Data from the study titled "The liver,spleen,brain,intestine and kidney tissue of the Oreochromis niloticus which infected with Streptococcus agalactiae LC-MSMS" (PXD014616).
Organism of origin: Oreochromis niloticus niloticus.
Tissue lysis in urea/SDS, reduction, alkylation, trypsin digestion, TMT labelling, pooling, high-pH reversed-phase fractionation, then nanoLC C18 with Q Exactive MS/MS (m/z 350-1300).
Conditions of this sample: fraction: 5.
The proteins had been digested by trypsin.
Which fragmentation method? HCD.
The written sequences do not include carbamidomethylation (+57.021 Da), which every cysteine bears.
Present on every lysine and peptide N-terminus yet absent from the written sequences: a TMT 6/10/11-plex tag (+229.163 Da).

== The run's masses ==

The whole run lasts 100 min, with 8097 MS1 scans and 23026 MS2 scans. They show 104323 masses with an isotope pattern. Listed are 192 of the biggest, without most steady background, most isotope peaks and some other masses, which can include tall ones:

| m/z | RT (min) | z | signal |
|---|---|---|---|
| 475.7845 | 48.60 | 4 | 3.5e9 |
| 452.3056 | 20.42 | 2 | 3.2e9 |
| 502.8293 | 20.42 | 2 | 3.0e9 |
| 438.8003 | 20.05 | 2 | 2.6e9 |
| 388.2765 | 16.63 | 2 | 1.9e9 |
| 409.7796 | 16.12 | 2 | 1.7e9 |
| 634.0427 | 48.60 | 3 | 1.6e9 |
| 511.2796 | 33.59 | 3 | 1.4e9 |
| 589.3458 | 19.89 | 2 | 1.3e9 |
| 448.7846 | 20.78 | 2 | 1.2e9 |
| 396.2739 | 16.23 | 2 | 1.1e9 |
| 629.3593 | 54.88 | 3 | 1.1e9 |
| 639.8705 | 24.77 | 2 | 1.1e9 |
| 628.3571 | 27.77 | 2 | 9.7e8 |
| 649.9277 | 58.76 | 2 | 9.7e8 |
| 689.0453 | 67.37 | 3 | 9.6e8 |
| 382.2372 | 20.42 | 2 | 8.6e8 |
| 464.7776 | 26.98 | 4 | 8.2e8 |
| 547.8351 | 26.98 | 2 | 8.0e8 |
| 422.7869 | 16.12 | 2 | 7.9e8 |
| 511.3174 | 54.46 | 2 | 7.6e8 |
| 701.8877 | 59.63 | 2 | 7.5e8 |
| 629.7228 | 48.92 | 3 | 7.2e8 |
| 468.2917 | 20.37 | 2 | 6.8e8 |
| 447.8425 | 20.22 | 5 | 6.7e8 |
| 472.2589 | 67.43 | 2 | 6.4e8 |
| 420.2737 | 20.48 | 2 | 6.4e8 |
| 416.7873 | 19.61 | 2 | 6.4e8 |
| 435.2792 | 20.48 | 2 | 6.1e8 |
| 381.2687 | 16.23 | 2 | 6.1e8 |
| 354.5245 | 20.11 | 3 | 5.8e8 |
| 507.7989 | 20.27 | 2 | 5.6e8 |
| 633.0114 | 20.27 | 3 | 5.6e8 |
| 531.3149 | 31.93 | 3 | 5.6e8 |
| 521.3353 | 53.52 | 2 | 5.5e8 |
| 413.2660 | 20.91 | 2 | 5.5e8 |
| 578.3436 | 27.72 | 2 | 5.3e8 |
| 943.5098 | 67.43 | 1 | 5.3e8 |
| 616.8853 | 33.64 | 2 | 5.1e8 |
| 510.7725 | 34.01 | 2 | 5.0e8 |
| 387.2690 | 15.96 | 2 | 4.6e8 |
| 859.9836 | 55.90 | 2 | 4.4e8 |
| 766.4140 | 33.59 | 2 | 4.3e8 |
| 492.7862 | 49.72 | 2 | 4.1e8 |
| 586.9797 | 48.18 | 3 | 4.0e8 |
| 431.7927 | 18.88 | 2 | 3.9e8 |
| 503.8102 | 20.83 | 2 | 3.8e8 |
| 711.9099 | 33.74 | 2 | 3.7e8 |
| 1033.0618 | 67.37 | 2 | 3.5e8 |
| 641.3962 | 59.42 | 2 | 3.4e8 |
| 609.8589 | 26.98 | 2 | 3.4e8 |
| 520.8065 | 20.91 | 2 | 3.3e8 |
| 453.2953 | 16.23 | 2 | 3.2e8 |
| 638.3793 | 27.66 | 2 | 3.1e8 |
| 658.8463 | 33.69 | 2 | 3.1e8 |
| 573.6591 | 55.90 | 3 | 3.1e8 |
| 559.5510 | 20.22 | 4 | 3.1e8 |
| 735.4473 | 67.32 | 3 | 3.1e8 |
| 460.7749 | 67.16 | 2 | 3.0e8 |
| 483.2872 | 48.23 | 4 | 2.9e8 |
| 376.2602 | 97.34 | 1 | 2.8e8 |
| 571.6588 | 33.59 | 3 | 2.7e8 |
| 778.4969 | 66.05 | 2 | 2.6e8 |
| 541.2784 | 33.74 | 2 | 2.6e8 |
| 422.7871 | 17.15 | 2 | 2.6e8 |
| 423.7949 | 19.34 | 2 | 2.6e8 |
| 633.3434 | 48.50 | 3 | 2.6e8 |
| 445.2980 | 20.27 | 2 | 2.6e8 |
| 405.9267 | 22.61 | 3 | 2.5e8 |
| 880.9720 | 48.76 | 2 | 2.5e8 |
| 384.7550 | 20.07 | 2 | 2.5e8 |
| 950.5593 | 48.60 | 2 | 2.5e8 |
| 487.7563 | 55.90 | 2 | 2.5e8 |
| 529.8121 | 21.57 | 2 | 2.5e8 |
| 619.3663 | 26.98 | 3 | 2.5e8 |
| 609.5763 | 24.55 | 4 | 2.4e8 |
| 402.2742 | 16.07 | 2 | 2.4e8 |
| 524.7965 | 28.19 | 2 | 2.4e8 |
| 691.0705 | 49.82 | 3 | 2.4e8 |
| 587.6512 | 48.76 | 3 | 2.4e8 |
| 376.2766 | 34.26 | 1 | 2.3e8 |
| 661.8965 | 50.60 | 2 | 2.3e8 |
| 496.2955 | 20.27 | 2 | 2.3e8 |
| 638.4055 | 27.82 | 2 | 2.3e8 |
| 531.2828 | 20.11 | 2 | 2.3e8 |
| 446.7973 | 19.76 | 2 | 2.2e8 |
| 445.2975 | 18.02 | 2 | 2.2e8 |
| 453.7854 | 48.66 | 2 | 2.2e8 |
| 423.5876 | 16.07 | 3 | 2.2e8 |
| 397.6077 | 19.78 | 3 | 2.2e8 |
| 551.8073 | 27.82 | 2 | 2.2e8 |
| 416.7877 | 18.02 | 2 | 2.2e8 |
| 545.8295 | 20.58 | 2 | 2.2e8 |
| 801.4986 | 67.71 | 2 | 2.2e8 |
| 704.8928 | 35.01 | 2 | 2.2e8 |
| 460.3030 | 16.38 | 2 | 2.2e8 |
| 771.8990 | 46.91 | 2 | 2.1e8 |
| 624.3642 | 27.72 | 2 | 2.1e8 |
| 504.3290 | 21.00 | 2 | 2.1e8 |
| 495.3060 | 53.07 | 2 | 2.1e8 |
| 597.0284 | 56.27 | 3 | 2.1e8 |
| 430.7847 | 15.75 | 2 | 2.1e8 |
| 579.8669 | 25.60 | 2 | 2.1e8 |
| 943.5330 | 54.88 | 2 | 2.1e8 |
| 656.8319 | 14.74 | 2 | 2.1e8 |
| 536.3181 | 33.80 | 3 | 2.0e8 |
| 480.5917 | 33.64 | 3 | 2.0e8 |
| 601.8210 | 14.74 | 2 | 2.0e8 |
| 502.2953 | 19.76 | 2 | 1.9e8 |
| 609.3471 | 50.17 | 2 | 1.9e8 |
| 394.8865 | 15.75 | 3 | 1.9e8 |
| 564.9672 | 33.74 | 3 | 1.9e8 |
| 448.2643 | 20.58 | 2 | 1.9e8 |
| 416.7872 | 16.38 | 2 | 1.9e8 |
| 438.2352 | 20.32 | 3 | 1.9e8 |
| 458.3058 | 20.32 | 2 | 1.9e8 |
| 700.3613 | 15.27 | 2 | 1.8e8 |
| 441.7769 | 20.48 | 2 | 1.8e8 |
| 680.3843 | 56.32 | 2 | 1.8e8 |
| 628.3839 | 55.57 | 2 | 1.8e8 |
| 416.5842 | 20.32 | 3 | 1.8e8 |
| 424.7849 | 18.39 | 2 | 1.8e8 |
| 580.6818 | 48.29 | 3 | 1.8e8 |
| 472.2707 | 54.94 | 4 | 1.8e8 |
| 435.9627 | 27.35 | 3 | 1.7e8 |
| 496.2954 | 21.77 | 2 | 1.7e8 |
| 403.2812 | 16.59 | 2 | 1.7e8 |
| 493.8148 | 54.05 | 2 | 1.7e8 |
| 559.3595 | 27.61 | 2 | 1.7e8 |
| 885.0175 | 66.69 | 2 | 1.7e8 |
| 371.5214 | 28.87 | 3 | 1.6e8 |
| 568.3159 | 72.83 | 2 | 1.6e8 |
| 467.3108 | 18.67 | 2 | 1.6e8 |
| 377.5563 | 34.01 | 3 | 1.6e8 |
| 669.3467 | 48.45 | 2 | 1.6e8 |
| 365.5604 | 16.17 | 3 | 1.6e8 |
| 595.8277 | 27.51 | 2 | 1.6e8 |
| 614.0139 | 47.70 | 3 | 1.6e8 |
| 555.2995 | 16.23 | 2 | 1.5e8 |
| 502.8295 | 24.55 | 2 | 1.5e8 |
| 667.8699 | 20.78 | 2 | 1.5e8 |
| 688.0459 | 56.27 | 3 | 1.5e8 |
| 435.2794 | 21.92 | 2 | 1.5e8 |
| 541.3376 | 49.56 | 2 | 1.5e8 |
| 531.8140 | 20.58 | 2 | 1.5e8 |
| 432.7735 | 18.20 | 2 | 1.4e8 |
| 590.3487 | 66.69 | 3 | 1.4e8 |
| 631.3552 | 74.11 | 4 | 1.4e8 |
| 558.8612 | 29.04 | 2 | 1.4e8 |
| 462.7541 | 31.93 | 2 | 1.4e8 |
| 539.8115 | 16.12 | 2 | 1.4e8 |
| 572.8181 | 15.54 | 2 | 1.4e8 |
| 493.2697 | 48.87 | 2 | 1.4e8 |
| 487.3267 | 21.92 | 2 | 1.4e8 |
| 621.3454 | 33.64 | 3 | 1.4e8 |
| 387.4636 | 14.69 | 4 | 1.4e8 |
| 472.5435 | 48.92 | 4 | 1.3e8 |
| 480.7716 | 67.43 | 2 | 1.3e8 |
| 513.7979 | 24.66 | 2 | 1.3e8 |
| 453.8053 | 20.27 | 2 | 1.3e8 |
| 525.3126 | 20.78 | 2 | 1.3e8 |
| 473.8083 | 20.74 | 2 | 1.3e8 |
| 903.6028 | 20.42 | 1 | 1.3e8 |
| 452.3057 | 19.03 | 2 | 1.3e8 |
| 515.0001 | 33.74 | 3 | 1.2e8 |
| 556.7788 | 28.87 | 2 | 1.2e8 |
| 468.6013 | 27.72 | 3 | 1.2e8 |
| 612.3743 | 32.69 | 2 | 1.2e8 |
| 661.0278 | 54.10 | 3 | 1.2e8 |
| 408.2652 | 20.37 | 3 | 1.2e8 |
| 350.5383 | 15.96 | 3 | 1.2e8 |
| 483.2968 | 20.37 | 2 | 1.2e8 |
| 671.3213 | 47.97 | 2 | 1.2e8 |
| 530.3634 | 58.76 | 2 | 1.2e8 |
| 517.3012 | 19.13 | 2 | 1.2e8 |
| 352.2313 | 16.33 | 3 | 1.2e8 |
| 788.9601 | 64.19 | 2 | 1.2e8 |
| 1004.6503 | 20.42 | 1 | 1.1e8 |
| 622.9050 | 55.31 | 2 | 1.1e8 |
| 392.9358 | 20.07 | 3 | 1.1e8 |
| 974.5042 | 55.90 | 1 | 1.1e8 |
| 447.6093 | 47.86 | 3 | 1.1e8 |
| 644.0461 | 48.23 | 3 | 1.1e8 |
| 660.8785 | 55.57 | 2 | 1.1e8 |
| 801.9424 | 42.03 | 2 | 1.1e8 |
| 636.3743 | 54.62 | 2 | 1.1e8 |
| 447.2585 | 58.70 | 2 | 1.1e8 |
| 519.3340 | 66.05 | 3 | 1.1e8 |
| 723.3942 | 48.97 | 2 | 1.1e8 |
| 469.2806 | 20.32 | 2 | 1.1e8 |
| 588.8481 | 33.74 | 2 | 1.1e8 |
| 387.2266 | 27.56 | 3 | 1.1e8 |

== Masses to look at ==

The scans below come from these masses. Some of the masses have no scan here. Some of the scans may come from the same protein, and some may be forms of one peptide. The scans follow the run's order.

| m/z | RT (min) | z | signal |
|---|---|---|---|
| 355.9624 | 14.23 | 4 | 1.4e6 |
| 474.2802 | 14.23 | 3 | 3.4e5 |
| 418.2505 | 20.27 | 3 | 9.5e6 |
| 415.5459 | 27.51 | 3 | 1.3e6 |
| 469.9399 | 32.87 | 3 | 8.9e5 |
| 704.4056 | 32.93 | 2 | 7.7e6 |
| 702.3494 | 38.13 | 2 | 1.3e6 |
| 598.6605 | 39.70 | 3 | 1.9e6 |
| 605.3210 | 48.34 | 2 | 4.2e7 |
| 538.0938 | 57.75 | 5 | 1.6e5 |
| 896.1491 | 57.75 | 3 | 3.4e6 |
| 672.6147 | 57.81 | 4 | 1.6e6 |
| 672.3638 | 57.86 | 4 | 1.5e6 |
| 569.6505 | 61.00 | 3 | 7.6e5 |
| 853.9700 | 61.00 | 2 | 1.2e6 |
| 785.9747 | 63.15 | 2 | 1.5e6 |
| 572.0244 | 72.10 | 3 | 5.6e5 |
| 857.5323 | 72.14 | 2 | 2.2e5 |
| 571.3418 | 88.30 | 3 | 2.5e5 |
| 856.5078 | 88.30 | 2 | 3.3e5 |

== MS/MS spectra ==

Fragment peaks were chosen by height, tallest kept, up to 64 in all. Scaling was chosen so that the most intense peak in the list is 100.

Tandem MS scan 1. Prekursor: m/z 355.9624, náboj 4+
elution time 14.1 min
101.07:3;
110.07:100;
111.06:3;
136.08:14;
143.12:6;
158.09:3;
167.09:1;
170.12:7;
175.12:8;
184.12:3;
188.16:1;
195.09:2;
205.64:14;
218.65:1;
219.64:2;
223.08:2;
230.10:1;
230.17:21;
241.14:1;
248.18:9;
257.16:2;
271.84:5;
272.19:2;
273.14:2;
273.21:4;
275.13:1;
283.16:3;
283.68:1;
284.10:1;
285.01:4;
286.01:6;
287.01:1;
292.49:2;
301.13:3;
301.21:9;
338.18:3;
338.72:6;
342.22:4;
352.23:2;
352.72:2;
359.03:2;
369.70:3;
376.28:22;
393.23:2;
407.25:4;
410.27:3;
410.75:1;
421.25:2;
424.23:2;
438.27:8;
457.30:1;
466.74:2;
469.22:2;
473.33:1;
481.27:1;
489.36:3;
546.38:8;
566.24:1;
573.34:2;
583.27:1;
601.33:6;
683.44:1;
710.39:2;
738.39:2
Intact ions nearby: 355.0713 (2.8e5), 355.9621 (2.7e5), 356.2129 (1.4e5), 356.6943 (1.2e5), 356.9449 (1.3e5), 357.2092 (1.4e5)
Fragment assignments: 376.28 [y1]; 489.36 [y2]; 546.38 [y3]; 683.44 [y4]; 342.22 [y4++]; 410.75 [y5++]; 301.21 [b1]; 438.27 [b2]; 219.64 [b2++]; 601.33 [b3]; 738.39 [b4]; 369.70 [b4++]; 292.49 [b5+++]; 466.74 [b6++]; 273.21 [a1]; 410.27 [a2]; 573.34 [a3]; 710.39 [a4]; 167.09 [int HG-CO]; 195.09 [int HG]; 273.14 [int HY-CO]; 275.13 [int HH]; 301.13 [int HY]; 110.07 [imm H]; 136.08 [imm Y]; 230.17 [tag ion]
Top candidate: AHYHHGLK 99%

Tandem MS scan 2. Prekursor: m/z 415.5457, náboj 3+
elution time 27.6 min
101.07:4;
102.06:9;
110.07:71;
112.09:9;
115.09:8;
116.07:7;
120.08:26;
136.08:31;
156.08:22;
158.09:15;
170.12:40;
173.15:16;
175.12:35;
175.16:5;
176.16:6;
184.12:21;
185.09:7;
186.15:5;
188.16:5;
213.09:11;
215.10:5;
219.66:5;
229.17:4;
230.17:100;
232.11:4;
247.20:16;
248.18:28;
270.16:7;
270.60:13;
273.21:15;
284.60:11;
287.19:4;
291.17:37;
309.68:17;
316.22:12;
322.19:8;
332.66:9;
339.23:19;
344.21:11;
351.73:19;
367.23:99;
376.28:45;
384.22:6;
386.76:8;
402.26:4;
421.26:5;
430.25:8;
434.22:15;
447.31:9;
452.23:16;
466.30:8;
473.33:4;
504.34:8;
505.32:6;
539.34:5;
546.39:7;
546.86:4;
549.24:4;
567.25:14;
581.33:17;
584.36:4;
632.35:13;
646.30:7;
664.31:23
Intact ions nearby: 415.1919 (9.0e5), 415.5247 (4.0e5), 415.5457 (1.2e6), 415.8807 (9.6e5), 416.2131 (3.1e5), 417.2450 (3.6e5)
Fragment assignments: no ion series assigned
Top candidate: unknown

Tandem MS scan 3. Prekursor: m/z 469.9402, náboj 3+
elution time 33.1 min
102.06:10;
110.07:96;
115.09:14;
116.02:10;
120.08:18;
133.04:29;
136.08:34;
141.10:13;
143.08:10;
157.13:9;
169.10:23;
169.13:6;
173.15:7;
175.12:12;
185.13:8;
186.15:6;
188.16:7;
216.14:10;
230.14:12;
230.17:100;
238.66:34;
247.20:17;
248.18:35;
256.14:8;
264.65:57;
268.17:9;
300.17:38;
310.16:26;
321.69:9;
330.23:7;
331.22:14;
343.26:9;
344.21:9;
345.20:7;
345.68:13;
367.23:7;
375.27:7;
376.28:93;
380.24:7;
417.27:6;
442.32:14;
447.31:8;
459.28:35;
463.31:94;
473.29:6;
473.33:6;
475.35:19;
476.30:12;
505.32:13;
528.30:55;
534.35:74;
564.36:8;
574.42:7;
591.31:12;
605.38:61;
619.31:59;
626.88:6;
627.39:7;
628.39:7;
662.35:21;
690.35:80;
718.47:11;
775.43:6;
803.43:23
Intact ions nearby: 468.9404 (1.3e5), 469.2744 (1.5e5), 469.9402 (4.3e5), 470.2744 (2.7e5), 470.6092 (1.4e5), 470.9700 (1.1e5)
Fragment assignments: 376.28 [y1]; 463.31 [y2]; 534.35 [y3]; 605.38 [y4]; 718.47 [y5]; 331.22 [b1]; 459.28 [b2]; 619.31 [b3]; 690.35 [b4]; 803.43 [b5]; 591.31 [a3]; 662.35 [a4]; 775.43 [a5]; 133.04 [imm C(cam)]; 230.17 [tag ion]
Top candidate: TQCALAASK 99%

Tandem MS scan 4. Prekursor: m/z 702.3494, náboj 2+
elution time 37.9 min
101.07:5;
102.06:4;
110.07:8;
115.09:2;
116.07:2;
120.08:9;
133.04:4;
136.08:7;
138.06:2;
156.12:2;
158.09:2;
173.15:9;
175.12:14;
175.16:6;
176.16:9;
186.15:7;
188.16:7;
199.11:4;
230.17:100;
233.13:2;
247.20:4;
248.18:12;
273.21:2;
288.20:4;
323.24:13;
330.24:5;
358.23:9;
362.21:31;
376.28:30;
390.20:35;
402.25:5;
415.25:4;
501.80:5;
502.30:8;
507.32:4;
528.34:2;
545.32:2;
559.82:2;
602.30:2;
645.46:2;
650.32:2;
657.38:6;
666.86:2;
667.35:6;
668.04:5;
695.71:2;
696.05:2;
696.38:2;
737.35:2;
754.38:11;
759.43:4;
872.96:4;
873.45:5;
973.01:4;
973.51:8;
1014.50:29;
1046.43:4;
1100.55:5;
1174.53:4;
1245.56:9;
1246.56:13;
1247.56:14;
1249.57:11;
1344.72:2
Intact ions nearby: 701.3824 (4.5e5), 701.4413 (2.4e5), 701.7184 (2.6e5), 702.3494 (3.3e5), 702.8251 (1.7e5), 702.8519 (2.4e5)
Fragment assignments: 376.28 [y1]; 507.32 [y2]; 667.35 [y3]; 754.38 [y4]; 1014.50 [y6]; 390.20 [b1]; 650.32 [b3]; 737.35 [b4]; 362.21 [a1]; 133.04 [imm C(cam)]; 136.08 [imm Y]; 230.17 [tag ion]
Top candidate: CPYSCMK 95%

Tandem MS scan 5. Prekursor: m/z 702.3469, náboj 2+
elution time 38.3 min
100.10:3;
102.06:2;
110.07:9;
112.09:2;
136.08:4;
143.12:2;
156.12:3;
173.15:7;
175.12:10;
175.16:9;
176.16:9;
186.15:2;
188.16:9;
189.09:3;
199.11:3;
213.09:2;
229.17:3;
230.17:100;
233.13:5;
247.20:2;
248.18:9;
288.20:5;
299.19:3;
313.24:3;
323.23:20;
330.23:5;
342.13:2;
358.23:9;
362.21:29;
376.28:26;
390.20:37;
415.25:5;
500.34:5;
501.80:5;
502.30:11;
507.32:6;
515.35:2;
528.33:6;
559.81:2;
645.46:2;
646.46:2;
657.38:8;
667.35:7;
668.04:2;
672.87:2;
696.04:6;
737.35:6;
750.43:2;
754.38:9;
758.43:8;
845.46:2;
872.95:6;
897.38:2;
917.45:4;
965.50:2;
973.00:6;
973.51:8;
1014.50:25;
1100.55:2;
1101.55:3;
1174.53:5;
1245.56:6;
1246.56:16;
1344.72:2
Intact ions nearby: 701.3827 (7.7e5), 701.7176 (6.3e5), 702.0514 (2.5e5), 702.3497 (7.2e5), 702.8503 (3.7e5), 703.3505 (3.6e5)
Same precursor as scan 4 and at about the same time. The peaks in common include that scan's b1, b4, y1, y2, y3, y4 and y6.
Fragment assignments: 376.28 [y1]; 507.32 [y2]; 667.35 [y3]; 754.38 [y4]; 917.45 [y5]; 1014.50 [y6]; 390.20 [b1]; 737.35 [b4]; 897.38 [b5]; 362.21 [a1]; 136.08 [imm Y]; 230.17 [tag ion]
Top candidate: CPYSCMK 99%
Likely also present: QGIETPEDQNDLRK, 3+, precursor 701.05. Ions: 415.25 [b2]; 528.33 [b3]; 645.46 [y3]; 657.38 [b4]; 758.43 [b5]

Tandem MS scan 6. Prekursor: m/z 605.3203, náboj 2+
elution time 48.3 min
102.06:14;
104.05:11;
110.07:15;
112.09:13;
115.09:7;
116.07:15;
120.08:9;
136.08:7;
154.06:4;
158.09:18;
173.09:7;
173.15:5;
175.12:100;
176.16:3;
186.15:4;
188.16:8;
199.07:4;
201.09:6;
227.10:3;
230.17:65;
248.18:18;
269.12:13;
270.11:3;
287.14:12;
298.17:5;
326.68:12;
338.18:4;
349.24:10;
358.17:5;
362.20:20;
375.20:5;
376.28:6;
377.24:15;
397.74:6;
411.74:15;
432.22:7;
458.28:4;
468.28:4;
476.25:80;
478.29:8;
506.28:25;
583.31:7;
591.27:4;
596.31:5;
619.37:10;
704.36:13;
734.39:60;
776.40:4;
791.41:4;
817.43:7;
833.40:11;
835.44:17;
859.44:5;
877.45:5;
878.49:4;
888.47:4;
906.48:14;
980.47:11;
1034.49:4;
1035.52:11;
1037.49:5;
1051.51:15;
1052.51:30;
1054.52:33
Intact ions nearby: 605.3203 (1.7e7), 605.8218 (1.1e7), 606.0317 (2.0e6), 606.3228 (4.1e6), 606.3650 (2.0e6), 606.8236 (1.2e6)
Fragment assignments: 175.12 [y1]; 375.20 [y3]; 476.25 [y4]; 591.27 [y5]; 704.36 [y6]; 833.40 [y7]; 377.24 [b1]; 506.28 [b2]; 619.37 [b3]; 734.39 [b4]; 835.44 [b5]; 906.48 [b6]; 1035.52 [b7]; 158.09 [y1-NH3]; 287.14 [y2-NH3]; 358.17 [y3-NH3]; 817.43 [b5-H2O]; 888.47 [b6-H2O]; 349.24 [a1]; 478.29 [a2]; 878.49 [a6]; 596.31 [parent-H2O++]; 173.09 [int TA]; 201.09 [int AE]; 102.06 [imm E]; 112.09 [imm R-NH3]; 120.08 [imm F]; 230.17 [tag ion]
Top candidate: FELDTAER 99%

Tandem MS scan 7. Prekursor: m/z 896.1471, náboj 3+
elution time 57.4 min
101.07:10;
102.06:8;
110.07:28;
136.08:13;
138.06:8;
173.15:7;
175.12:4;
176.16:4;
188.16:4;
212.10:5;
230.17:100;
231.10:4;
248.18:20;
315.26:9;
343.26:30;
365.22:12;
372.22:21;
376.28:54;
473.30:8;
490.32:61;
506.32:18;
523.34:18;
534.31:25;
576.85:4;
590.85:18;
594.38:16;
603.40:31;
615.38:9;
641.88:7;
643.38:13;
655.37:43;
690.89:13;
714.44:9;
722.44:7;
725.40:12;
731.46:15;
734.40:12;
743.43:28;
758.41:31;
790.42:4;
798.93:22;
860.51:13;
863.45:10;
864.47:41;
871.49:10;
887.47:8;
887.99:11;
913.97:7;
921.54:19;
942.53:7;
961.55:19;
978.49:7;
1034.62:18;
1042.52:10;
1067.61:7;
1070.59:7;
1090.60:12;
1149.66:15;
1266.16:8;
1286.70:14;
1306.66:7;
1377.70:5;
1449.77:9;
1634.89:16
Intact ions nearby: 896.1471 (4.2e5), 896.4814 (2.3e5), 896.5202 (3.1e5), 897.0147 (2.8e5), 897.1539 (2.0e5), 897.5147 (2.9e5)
Fragment assignments: 376.28 [y1]; 490.32 [y2]; 603.40 [y3]; 731.46 [y4]; 860.51 [y5]; 961.55 [y6]; 1090.60 [y7]; 1306.66 [y9]; 1377.70 [y10]; 343.26 [b1]; 743.43 [b4]; 372.22 [b4++]; 1067.61 [b7]; 534.31 [b7++]; 590.85 [b8++]; 655.37 [b9++]; 690.89 [b10++]; 734.40 [b11++]; 798.93 [b12++]; 863.45 [b13++]; 913.97 [b14++]; 978.49 [b15++]; 1042.52 [b16++]; 473.30 [y2-NH3]; 714.44 [y4-NH3]; 725.40 [b11-H2O++]; 315.26 [a1]; 212.10 [int PN]; 231.10 [int ET]; 101.07 [imm Q]; 102.06 [imm E]; 230.17 [tag ion]
Top candidate: IREDLPNLEASEETEQINK 99%

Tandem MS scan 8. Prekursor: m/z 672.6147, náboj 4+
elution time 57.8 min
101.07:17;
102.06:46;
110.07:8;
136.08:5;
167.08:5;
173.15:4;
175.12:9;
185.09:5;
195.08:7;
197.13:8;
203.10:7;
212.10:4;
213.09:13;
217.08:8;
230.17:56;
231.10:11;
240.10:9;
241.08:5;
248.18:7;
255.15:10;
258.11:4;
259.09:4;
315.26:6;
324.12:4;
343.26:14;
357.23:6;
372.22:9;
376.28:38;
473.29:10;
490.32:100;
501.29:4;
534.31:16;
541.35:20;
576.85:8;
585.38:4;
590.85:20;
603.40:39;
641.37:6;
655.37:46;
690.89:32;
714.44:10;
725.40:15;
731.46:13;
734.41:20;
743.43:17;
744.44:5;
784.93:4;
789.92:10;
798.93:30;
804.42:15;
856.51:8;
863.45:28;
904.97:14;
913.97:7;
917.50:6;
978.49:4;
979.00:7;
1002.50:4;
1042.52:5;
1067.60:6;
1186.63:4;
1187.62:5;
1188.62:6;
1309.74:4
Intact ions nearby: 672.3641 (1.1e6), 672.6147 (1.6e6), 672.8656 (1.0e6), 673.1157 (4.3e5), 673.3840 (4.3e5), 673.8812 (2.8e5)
Fragment assignments: 376.28 [y1]; 490.32 [y2]; 603.40 [y3]; 731.46 [y4]; 343.26 [b1]; 743.43 [b4]; 372.22 [b4++]; 856.51 [b5]; 1067.60 [b7]; 534.31 [b7++]; 590.85 [b8++]; 1309.74 [b9]; 655.37 [b9++]; 690.89 [b10++]; 734.41 [b11++]; 798.93 [b12++]; 863.45 [b13++]; 913.97 [b14++]; 978.49 [b15++]; 1042.52 [b16++]; 473.29 [y2-NH3]; 714.44 [y4-NH3]; 789.92 [b12-H2O++]; 904.97 [b14-H2O++]; 315.26 [a1]; 203.10 [int ET-CO]; 212.10 [int PN]; 213.09 [int ET-H2O]; 217.08 [int SE]; 231.10 [int ET]; 240.10 [int EQ-H2O]; 241.08 [int EE-H2O]; 258.11 [int EQ]; 259.09 [int EE]; 101.07 [imm Q]; 102.06 [imm E]; 230.17 [tag ion]; 979.00 [b15++ M+1]
Top candidate: IREDLPNLEASEETEQINK picked at isotope +1 99%

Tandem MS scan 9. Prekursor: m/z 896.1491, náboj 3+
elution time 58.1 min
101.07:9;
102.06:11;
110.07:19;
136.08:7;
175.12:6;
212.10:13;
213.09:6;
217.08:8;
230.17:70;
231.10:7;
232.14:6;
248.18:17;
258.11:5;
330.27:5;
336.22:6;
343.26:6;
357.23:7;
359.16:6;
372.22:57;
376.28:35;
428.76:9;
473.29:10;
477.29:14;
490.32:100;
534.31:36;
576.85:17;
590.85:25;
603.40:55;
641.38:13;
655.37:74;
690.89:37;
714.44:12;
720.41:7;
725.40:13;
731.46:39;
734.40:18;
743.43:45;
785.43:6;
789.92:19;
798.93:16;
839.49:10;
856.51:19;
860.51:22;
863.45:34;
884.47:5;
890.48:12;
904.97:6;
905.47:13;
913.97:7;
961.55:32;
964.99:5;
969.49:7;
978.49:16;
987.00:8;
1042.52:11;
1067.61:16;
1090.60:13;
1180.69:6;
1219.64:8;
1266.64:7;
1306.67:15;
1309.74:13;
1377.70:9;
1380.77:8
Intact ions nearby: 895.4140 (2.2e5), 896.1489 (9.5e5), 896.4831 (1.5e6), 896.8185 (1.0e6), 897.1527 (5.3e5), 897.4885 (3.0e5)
The same precursor as scan 7. The peaks in common include scan 7's y2, y3, y4, y5, y6, y7, y9 and y10.
Fragment assignments: 376.28 [y1]; 490.32 [y2]; 603.40 [y3]; 731.46 [y4]; 860.51 [y5]; 961.55 [y6]; 1090.60 [y7]; 1219.64 [y8]; 1306.67 [y9]; 1377.70 [y10]; 343.26 [b1]; 743.43 [b4]; 372.22 [b4++]; 856.51 [b5]; 428.76 [b5++]; 477.29 [b6++]; 1067.61 [b7]; 534.31 [b7++]; 1180.69 [b8]; 590.85 [b8++]; 1309.74 [b9]; 655.37 [b9++]; 1380.77 [b10]; 690.89 [b10++]; 734.40 [b11++]; 798.93 [b12++]; 863.45 [b13++]; 913.97 [b14++]; 978.49 [b15++]; 1042.52 [b16++]; 473.29 [y2-NH3]; 714.44 [y4-NH3]; 839.49 [b5-NH3]; 789.92 [b12-H2O++]; 904.97 [b14-H2O++]; 969.49 [b15-H2O++]; 890.48 [parent-NH3+++]; 212.10 [int PN]; 213.09 [int ET-H2O]; 217.08 [int SE]; 231.10 [int ET]; 258.11 [int EQ]; 359.16 [int TEQ]; 101.07 [imm Q]; 102.06 [imm E]; 230.17 [tag ion]
Top candidate: IREDLPNLEASEETEQINK 99%

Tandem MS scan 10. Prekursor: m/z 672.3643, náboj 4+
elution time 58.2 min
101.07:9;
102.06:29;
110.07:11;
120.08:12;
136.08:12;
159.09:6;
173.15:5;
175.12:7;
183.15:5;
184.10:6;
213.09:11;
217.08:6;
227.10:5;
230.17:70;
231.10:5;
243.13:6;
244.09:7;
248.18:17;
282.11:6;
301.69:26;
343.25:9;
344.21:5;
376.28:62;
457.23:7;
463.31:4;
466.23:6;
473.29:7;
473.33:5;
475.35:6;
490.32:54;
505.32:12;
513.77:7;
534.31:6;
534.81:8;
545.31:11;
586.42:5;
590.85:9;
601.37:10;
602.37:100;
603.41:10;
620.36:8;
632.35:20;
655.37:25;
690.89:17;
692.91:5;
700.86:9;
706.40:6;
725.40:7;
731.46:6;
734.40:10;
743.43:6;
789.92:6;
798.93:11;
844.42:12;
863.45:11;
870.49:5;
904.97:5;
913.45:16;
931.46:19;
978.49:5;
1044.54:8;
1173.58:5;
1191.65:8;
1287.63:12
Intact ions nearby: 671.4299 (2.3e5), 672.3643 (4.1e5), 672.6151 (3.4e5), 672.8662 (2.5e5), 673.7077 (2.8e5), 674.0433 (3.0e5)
Same neutral mass as scan 9, at another charge and at about the same time. Shared peaks include that scan's b10++, b11++, b12++, b13++, b15++, y1, y2 and y4.
Fragment assignments: 376.28 [y1]; 490.32 [y2]; 731.46 [y4]; 343.25 [b1]; 743.43 [b4]; 534.31 [b7++]; 590.85 [b8++]; 655.37 [b9++]; 690.89 [b10++]; 734.40 [b11++]; 798.93 [b12++]; 863.45 [b13++]; 978.49 [b15++]; 473.29 [y2-NH3]; 725.40 [b11-H2O++]; 789.92 [b12-H2O++]; 904.97 [b14-H2O++]; 101.07 [imm Q]; 102.06 [imm E]; 230.17 [tag ion]; 534.81 [b7++ M+1]
Top candidate: IREDLPNLEASEETEQINK 99%

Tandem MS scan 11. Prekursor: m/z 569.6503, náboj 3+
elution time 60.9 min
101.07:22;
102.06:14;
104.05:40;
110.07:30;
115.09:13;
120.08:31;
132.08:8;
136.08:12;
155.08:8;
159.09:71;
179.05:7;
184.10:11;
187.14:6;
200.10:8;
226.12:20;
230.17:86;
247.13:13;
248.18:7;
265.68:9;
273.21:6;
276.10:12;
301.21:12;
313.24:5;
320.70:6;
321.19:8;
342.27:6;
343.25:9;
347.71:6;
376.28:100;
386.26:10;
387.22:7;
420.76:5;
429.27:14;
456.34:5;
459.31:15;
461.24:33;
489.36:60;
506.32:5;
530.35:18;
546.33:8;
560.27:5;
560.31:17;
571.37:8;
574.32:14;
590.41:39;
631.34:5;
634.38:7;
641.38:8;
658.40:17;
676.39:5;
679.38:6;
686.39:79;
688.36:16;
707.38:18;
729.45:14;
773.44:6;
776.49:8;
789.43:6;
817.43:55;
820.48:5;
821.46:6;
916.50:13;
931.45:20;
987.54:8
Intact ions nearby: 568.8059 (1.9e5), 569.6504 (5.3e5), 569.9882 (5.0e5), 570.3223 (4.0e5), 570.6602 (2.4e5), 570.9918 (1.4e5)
Fragment assignments: 376.28 [y1]; 489.36 [y2]; 590.41 [y3]; 776.49 [y4]; 301.21 [b1]; 461.24 [b2]; 574.32 [b3]; 931.45 [b6]; 273.21 [a1]; 546.33 [a3]; 102.06 [imm E]; 159.09 [imm W]; 230.17 [tag ion]
Top candidate: ACLNENWTLK 99%

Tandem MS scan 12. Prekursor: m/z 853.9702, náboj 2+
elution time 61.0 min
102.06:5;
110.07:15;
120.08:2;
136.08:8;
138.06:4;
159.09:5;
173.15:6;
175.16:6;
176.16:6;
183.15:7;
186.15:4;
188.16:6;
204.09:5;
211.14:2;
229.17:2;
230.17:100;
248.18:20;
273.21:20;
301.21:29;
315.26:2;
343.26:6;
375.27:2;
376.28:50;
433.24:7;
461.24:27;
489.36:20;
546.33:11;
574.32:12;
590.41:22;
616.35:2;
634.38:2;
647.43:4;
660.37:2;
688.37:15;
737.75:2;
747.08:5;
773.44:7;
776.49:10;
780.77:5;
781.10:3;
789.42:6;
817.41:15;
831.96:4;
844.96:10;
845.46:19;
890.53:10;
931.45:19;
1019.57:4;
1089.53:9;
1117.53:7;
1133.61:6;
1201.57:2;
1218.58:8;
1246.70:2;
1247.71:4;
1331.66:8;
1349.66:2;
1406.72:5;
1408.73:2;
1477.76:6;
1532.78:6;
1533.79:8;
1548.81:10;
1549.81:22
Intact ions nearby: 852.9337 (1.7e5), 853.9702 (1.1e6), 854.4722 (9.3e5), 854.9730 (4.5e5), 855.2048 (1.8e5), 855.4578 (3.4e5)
The same neutral mass as scan 11, in a different charge state and at about the same time. Shared peaks include scan 11's b1, b2, b3, b6, y1, y2, y3 and y4.
Fragment assignments: 376.28 [y1]; 489.36 [y2]; 590.41 [y3]; 776.49 [y4]; 890.53 [y5]; 1019.57 [y6]; 1133.61 [y7]; 1246.70 [y8]; 1406.72 [y9]; 301.21 [b1]; 461.24 [b2]; 574.32 [b3]; 688.37 [b4]; 817.41 [b5]; 931.45 [b6]; 1117.53 [b7]; 1218.58 [b8]; 1331.66 [b9]; 273.21 [a1]; 433.24 [a2]; 546.33 [a3]; 660.37 [a4]; 789.42 [a5]; 1089.53 [a7]; 844.96 [parent-H2O++]; 845.46 [parent-NH3++]; 102.06 [imm E]; 159.09 [imm W]; 230.17 [tag ion]
Top candidate: ACLNENWTLK 99%

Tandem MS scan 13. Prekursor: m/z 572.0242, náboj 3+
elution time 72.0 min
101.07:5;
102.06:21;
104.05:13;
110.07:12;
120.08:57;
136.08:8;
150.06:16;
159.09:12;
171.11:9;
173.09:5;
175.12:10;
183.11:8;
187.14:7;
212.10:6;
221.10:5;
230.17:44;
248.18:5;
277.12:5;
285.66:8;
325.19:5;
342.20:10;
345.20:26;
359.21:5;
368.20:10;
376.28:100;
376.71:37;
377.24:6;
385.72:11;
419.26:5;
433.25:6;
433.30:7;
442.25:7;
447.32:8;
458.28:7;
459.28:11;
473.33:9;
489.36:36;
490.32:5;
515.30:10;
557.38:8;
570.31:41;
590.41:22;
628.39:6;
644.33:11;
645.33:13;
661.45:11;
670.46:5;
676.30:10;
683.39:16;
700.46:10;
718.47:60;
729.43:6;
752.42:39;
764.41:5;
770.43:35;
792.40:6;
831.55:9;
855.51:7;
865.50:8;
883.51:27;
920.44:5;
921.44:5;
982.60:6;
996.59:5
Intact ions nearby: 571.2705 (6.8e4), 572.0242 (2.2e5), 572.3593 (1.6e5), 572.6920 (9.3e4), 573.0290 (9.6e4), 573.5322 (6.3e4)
Fragment assignments: 376.28 [y1]; 489.36 [y2]; 590.41 [y3]; 661.45 [y4]; 718.47 [y5]; 831.55 [y6]; 345.20 [b1]; 442.25 [b2]; 570.31 [b3]; 683.39 [b4]; 770.43 [b5]; 883.51 [b6]; 996.59 [b7]; 700.46 [y5-H2O]; 752.42 [b5-H2O]; 865.50 [b6-H2O]; 855.51 [a6]; 171.11 [int IG]; 173.09 [int AT]; 101.07 [imm Q]; 230.17 [tag ion]
Top candidate: DPQLSLIGATIK 99%

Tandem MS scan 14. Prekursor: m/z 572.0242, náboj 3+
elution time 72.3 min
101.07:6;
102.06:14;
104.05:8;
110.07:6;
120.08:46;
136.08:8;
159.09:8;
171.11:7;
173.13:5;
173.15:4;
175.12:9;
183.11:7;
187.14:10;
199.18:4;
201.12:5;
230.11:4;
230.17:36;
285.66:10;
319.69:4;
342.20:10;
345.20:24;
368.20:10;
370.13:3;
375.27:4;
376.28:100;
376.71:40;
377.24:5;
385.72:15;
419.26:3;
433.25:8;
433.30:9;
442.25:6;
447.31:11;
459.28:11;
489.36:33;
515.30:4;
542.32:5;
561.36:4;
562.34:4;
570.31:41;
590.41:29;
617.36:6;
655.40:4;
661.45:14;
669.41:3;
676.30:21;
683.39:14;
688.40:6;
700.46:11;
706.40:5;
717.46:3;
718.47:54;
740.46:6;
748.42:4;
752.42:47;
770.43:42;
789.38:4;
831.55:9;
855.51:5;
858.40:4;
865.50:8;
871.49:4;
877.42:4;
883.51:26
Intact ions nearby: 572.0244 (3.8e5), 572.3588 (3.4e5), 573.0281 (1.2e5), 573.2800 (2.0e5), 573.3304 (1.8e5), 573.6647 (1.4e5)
Same precursor as scan 13 and at about the same time. The peaks in common include that scan's b5, b6, y1, y2, y3, y4, y5 and y6.
Fragment assignments: 376.28 [y1]; 489.36 [y2]; 590.41 [y3]; 661.45 [y4]; 718.47 [y5]; 831.55 [y6]; 345.20 [b1]; 442.25 [b2]; 570.31 [b3]; 683.39 [b4]; 770.43 [b5]; 883.51 [b6]; 700.46 [y5-H2O]; 752.42 [b5-H2O]; 865.50 [b6-H2O]; 542.32 [a3]; 655.40 [a4]; 855.51 [a6]; 171.11 [int IG]; 173.13 [int LS-CO]; 183.11 [int LS-H2O]; 201.12 [int LS]; 230.11 [int GAT]; 101.07 [imm Q]; 230.17 [tag ion]
Top candidate: DPQLSLIGATIK 99%

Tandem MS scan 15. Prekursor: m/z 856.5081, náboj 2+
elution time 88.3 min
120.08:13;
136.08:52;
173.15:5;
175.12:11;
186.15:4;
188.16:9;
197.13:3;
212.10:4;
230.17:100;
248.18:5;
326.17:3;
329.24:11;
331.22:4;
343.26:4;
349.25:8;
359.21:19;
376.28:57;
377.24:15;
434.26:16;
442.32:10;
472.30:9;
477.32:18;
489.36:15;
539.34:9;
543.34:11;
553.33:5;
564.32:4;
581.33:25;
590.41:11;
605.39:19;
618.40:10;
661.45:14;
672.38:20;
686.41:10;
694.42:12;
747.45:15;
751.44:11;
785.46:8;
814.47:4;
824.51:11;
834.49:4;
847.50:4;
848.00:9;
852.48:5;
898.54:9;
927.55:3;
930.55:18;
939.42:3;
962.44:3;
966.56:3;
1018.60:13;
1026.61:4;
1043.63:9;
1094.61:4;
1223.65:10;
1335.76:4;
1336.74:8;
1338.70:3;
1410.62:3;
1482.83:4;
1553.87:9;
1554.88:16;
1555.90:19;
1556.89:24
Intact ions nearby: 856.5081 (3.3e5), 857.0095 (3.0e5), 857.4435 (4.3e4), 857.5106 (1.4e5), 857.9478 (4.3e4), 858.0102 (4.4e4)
Fragment assignments: 376.28 [y1]; 539.34 [y2]; 686.41 [y3]; 814.47 [y4]; 927.55 [y5]; 359.21 [b1]; 472.30 [b2]; 543.34 [b3]; 672.38 [b4]; 785.46 [b5]; 898.54 [b6]; 1026.61 [b7]; 1336.74 [b9]; 331.22 [a1]; 847.50 [parent-H2O++]; 120.08 [imm F]; 136.08 [imm Y]; 230.17 [tag ion]
Top candidate: ELAELLQFYK 99%

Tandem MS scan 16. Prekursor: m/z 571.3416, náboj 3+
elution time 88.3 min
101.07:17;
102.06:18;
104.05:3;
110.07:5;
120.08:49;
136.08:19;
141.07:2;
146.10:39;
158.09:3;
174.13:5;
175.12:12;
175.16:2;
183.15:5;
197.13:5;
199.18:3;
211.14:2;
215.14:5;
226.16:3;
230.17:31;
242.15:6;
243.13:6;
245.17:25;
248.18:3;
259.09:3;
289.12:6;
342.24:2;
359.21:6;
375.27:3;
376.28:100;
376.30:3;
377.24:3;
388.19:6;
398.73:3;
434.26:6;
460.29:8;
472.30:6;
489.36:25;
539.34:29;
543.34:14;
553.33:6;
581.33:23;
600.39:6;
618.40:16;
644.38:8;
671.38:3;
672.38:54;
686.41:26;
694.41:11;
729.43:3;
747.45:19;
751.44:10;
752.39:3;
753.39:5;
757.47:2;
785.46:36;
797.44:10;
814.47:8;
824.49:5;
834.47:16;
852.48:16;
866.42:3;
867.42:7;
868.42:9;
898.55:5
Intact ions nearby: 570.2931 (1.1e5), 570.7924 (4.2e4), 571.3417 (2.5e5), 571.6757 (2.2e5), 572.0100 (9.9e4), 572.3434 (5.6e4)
Same neutral mass as scan 15, at another charge and at about the same time. Recurring here: scan 15's b3, b4, b5, b6, y1, y2, y3 and y4.
Fragment assignments: 376.28 [y1]; 539.34 [y2]; 686.41 [y3]; 814.47 [y4]; 359.21 [b1]; 472.30 [b2]; 543.34 [b3]; 672.38 [b4]; 785.46 [b5]; 898.55 [b6]; 797.44 [y4-NH3]; 644.38 [a4]; 757.47 [a5]; 215.14 [int EL-CO]; 242.15 [int LQ]; 243.13 [int EL]; 101.07 [imm Q]; 102.06 [imm E]; 120.08 [imm F]; 136.08 [imm Y]; 230.17 [tag ion]
Top candidate: ELAELLQFYK 99%

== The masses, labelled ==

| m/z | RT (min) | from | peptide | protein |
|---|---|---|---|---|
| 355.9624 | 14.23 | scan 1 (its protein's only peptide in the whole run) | AHYHHGLK | NAA25 (rests on one peptide) |
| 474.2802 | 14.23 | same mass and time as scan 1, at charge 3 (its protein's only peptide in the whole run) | AHYHHGLK | NAA25 (rests on one peptide) |
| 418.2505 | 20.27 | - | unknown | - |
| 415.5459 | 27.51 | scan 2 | unknown | - |
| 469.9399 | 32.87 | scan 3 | TQCALAASK | VPS35 |
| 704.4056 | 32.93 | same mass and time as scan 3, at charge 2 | TQCALAASK | VPS35 |
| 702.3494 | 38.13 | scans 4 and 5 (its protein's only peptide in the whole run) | CPYSCMK | NME7 (rests on one peptide) |
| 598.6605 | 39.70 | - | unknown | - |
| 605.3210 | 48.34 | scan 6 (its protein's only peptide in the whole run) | FELDTAER | RPN2 (rests on one peptide) |
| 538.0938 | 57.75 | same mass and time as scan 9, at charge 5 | IREDLPNLEASEETEQINK | VPS35 |
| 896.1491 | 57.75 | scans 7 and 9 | IREDLPNLEASEETEQINK | VPS35 |
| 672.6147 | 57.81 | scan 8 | IREDLPNLEASEETEQINK picked at isotope +1 | VPS35 |
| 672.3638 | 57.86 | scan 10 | IREDLPNLEASEETEQINK | VPS35 |
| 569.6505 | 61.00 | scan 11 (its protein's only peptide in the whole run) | ACLNENWTLK | CNPY3 (rests on one peptide) |
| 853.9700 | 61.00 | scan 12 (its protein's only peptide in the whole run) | ACLNENWTLK | CNPY3 (rests on one peptide) |
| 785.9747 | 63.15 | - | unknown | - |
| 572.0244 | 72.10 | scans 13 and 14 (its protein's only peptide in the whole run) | DPQLSLIGATIK | STAM2 (rests on one peptide) |
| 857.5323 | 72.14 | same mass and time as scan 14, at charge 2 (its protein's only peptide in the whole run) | DPQLSLIGATIK | STAM2 (rests on one peptide) |
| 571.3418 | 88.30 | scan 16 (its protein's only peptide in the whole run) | ELAELLQFYK | tmem41aa (rests on one peptide) |
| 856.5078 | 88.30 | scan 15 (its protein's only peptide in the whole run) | ELAELLQFYK | tmem41aa (rests on one peptide) |

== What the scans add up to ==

- Scans 3, 7, 8, 9 and 10: 2 peptides of Vacuolar protein sorting-associated protein 35 (VPS35, I3JD66). These scans cover residues 653-661 and 752-770 of its 798 residues.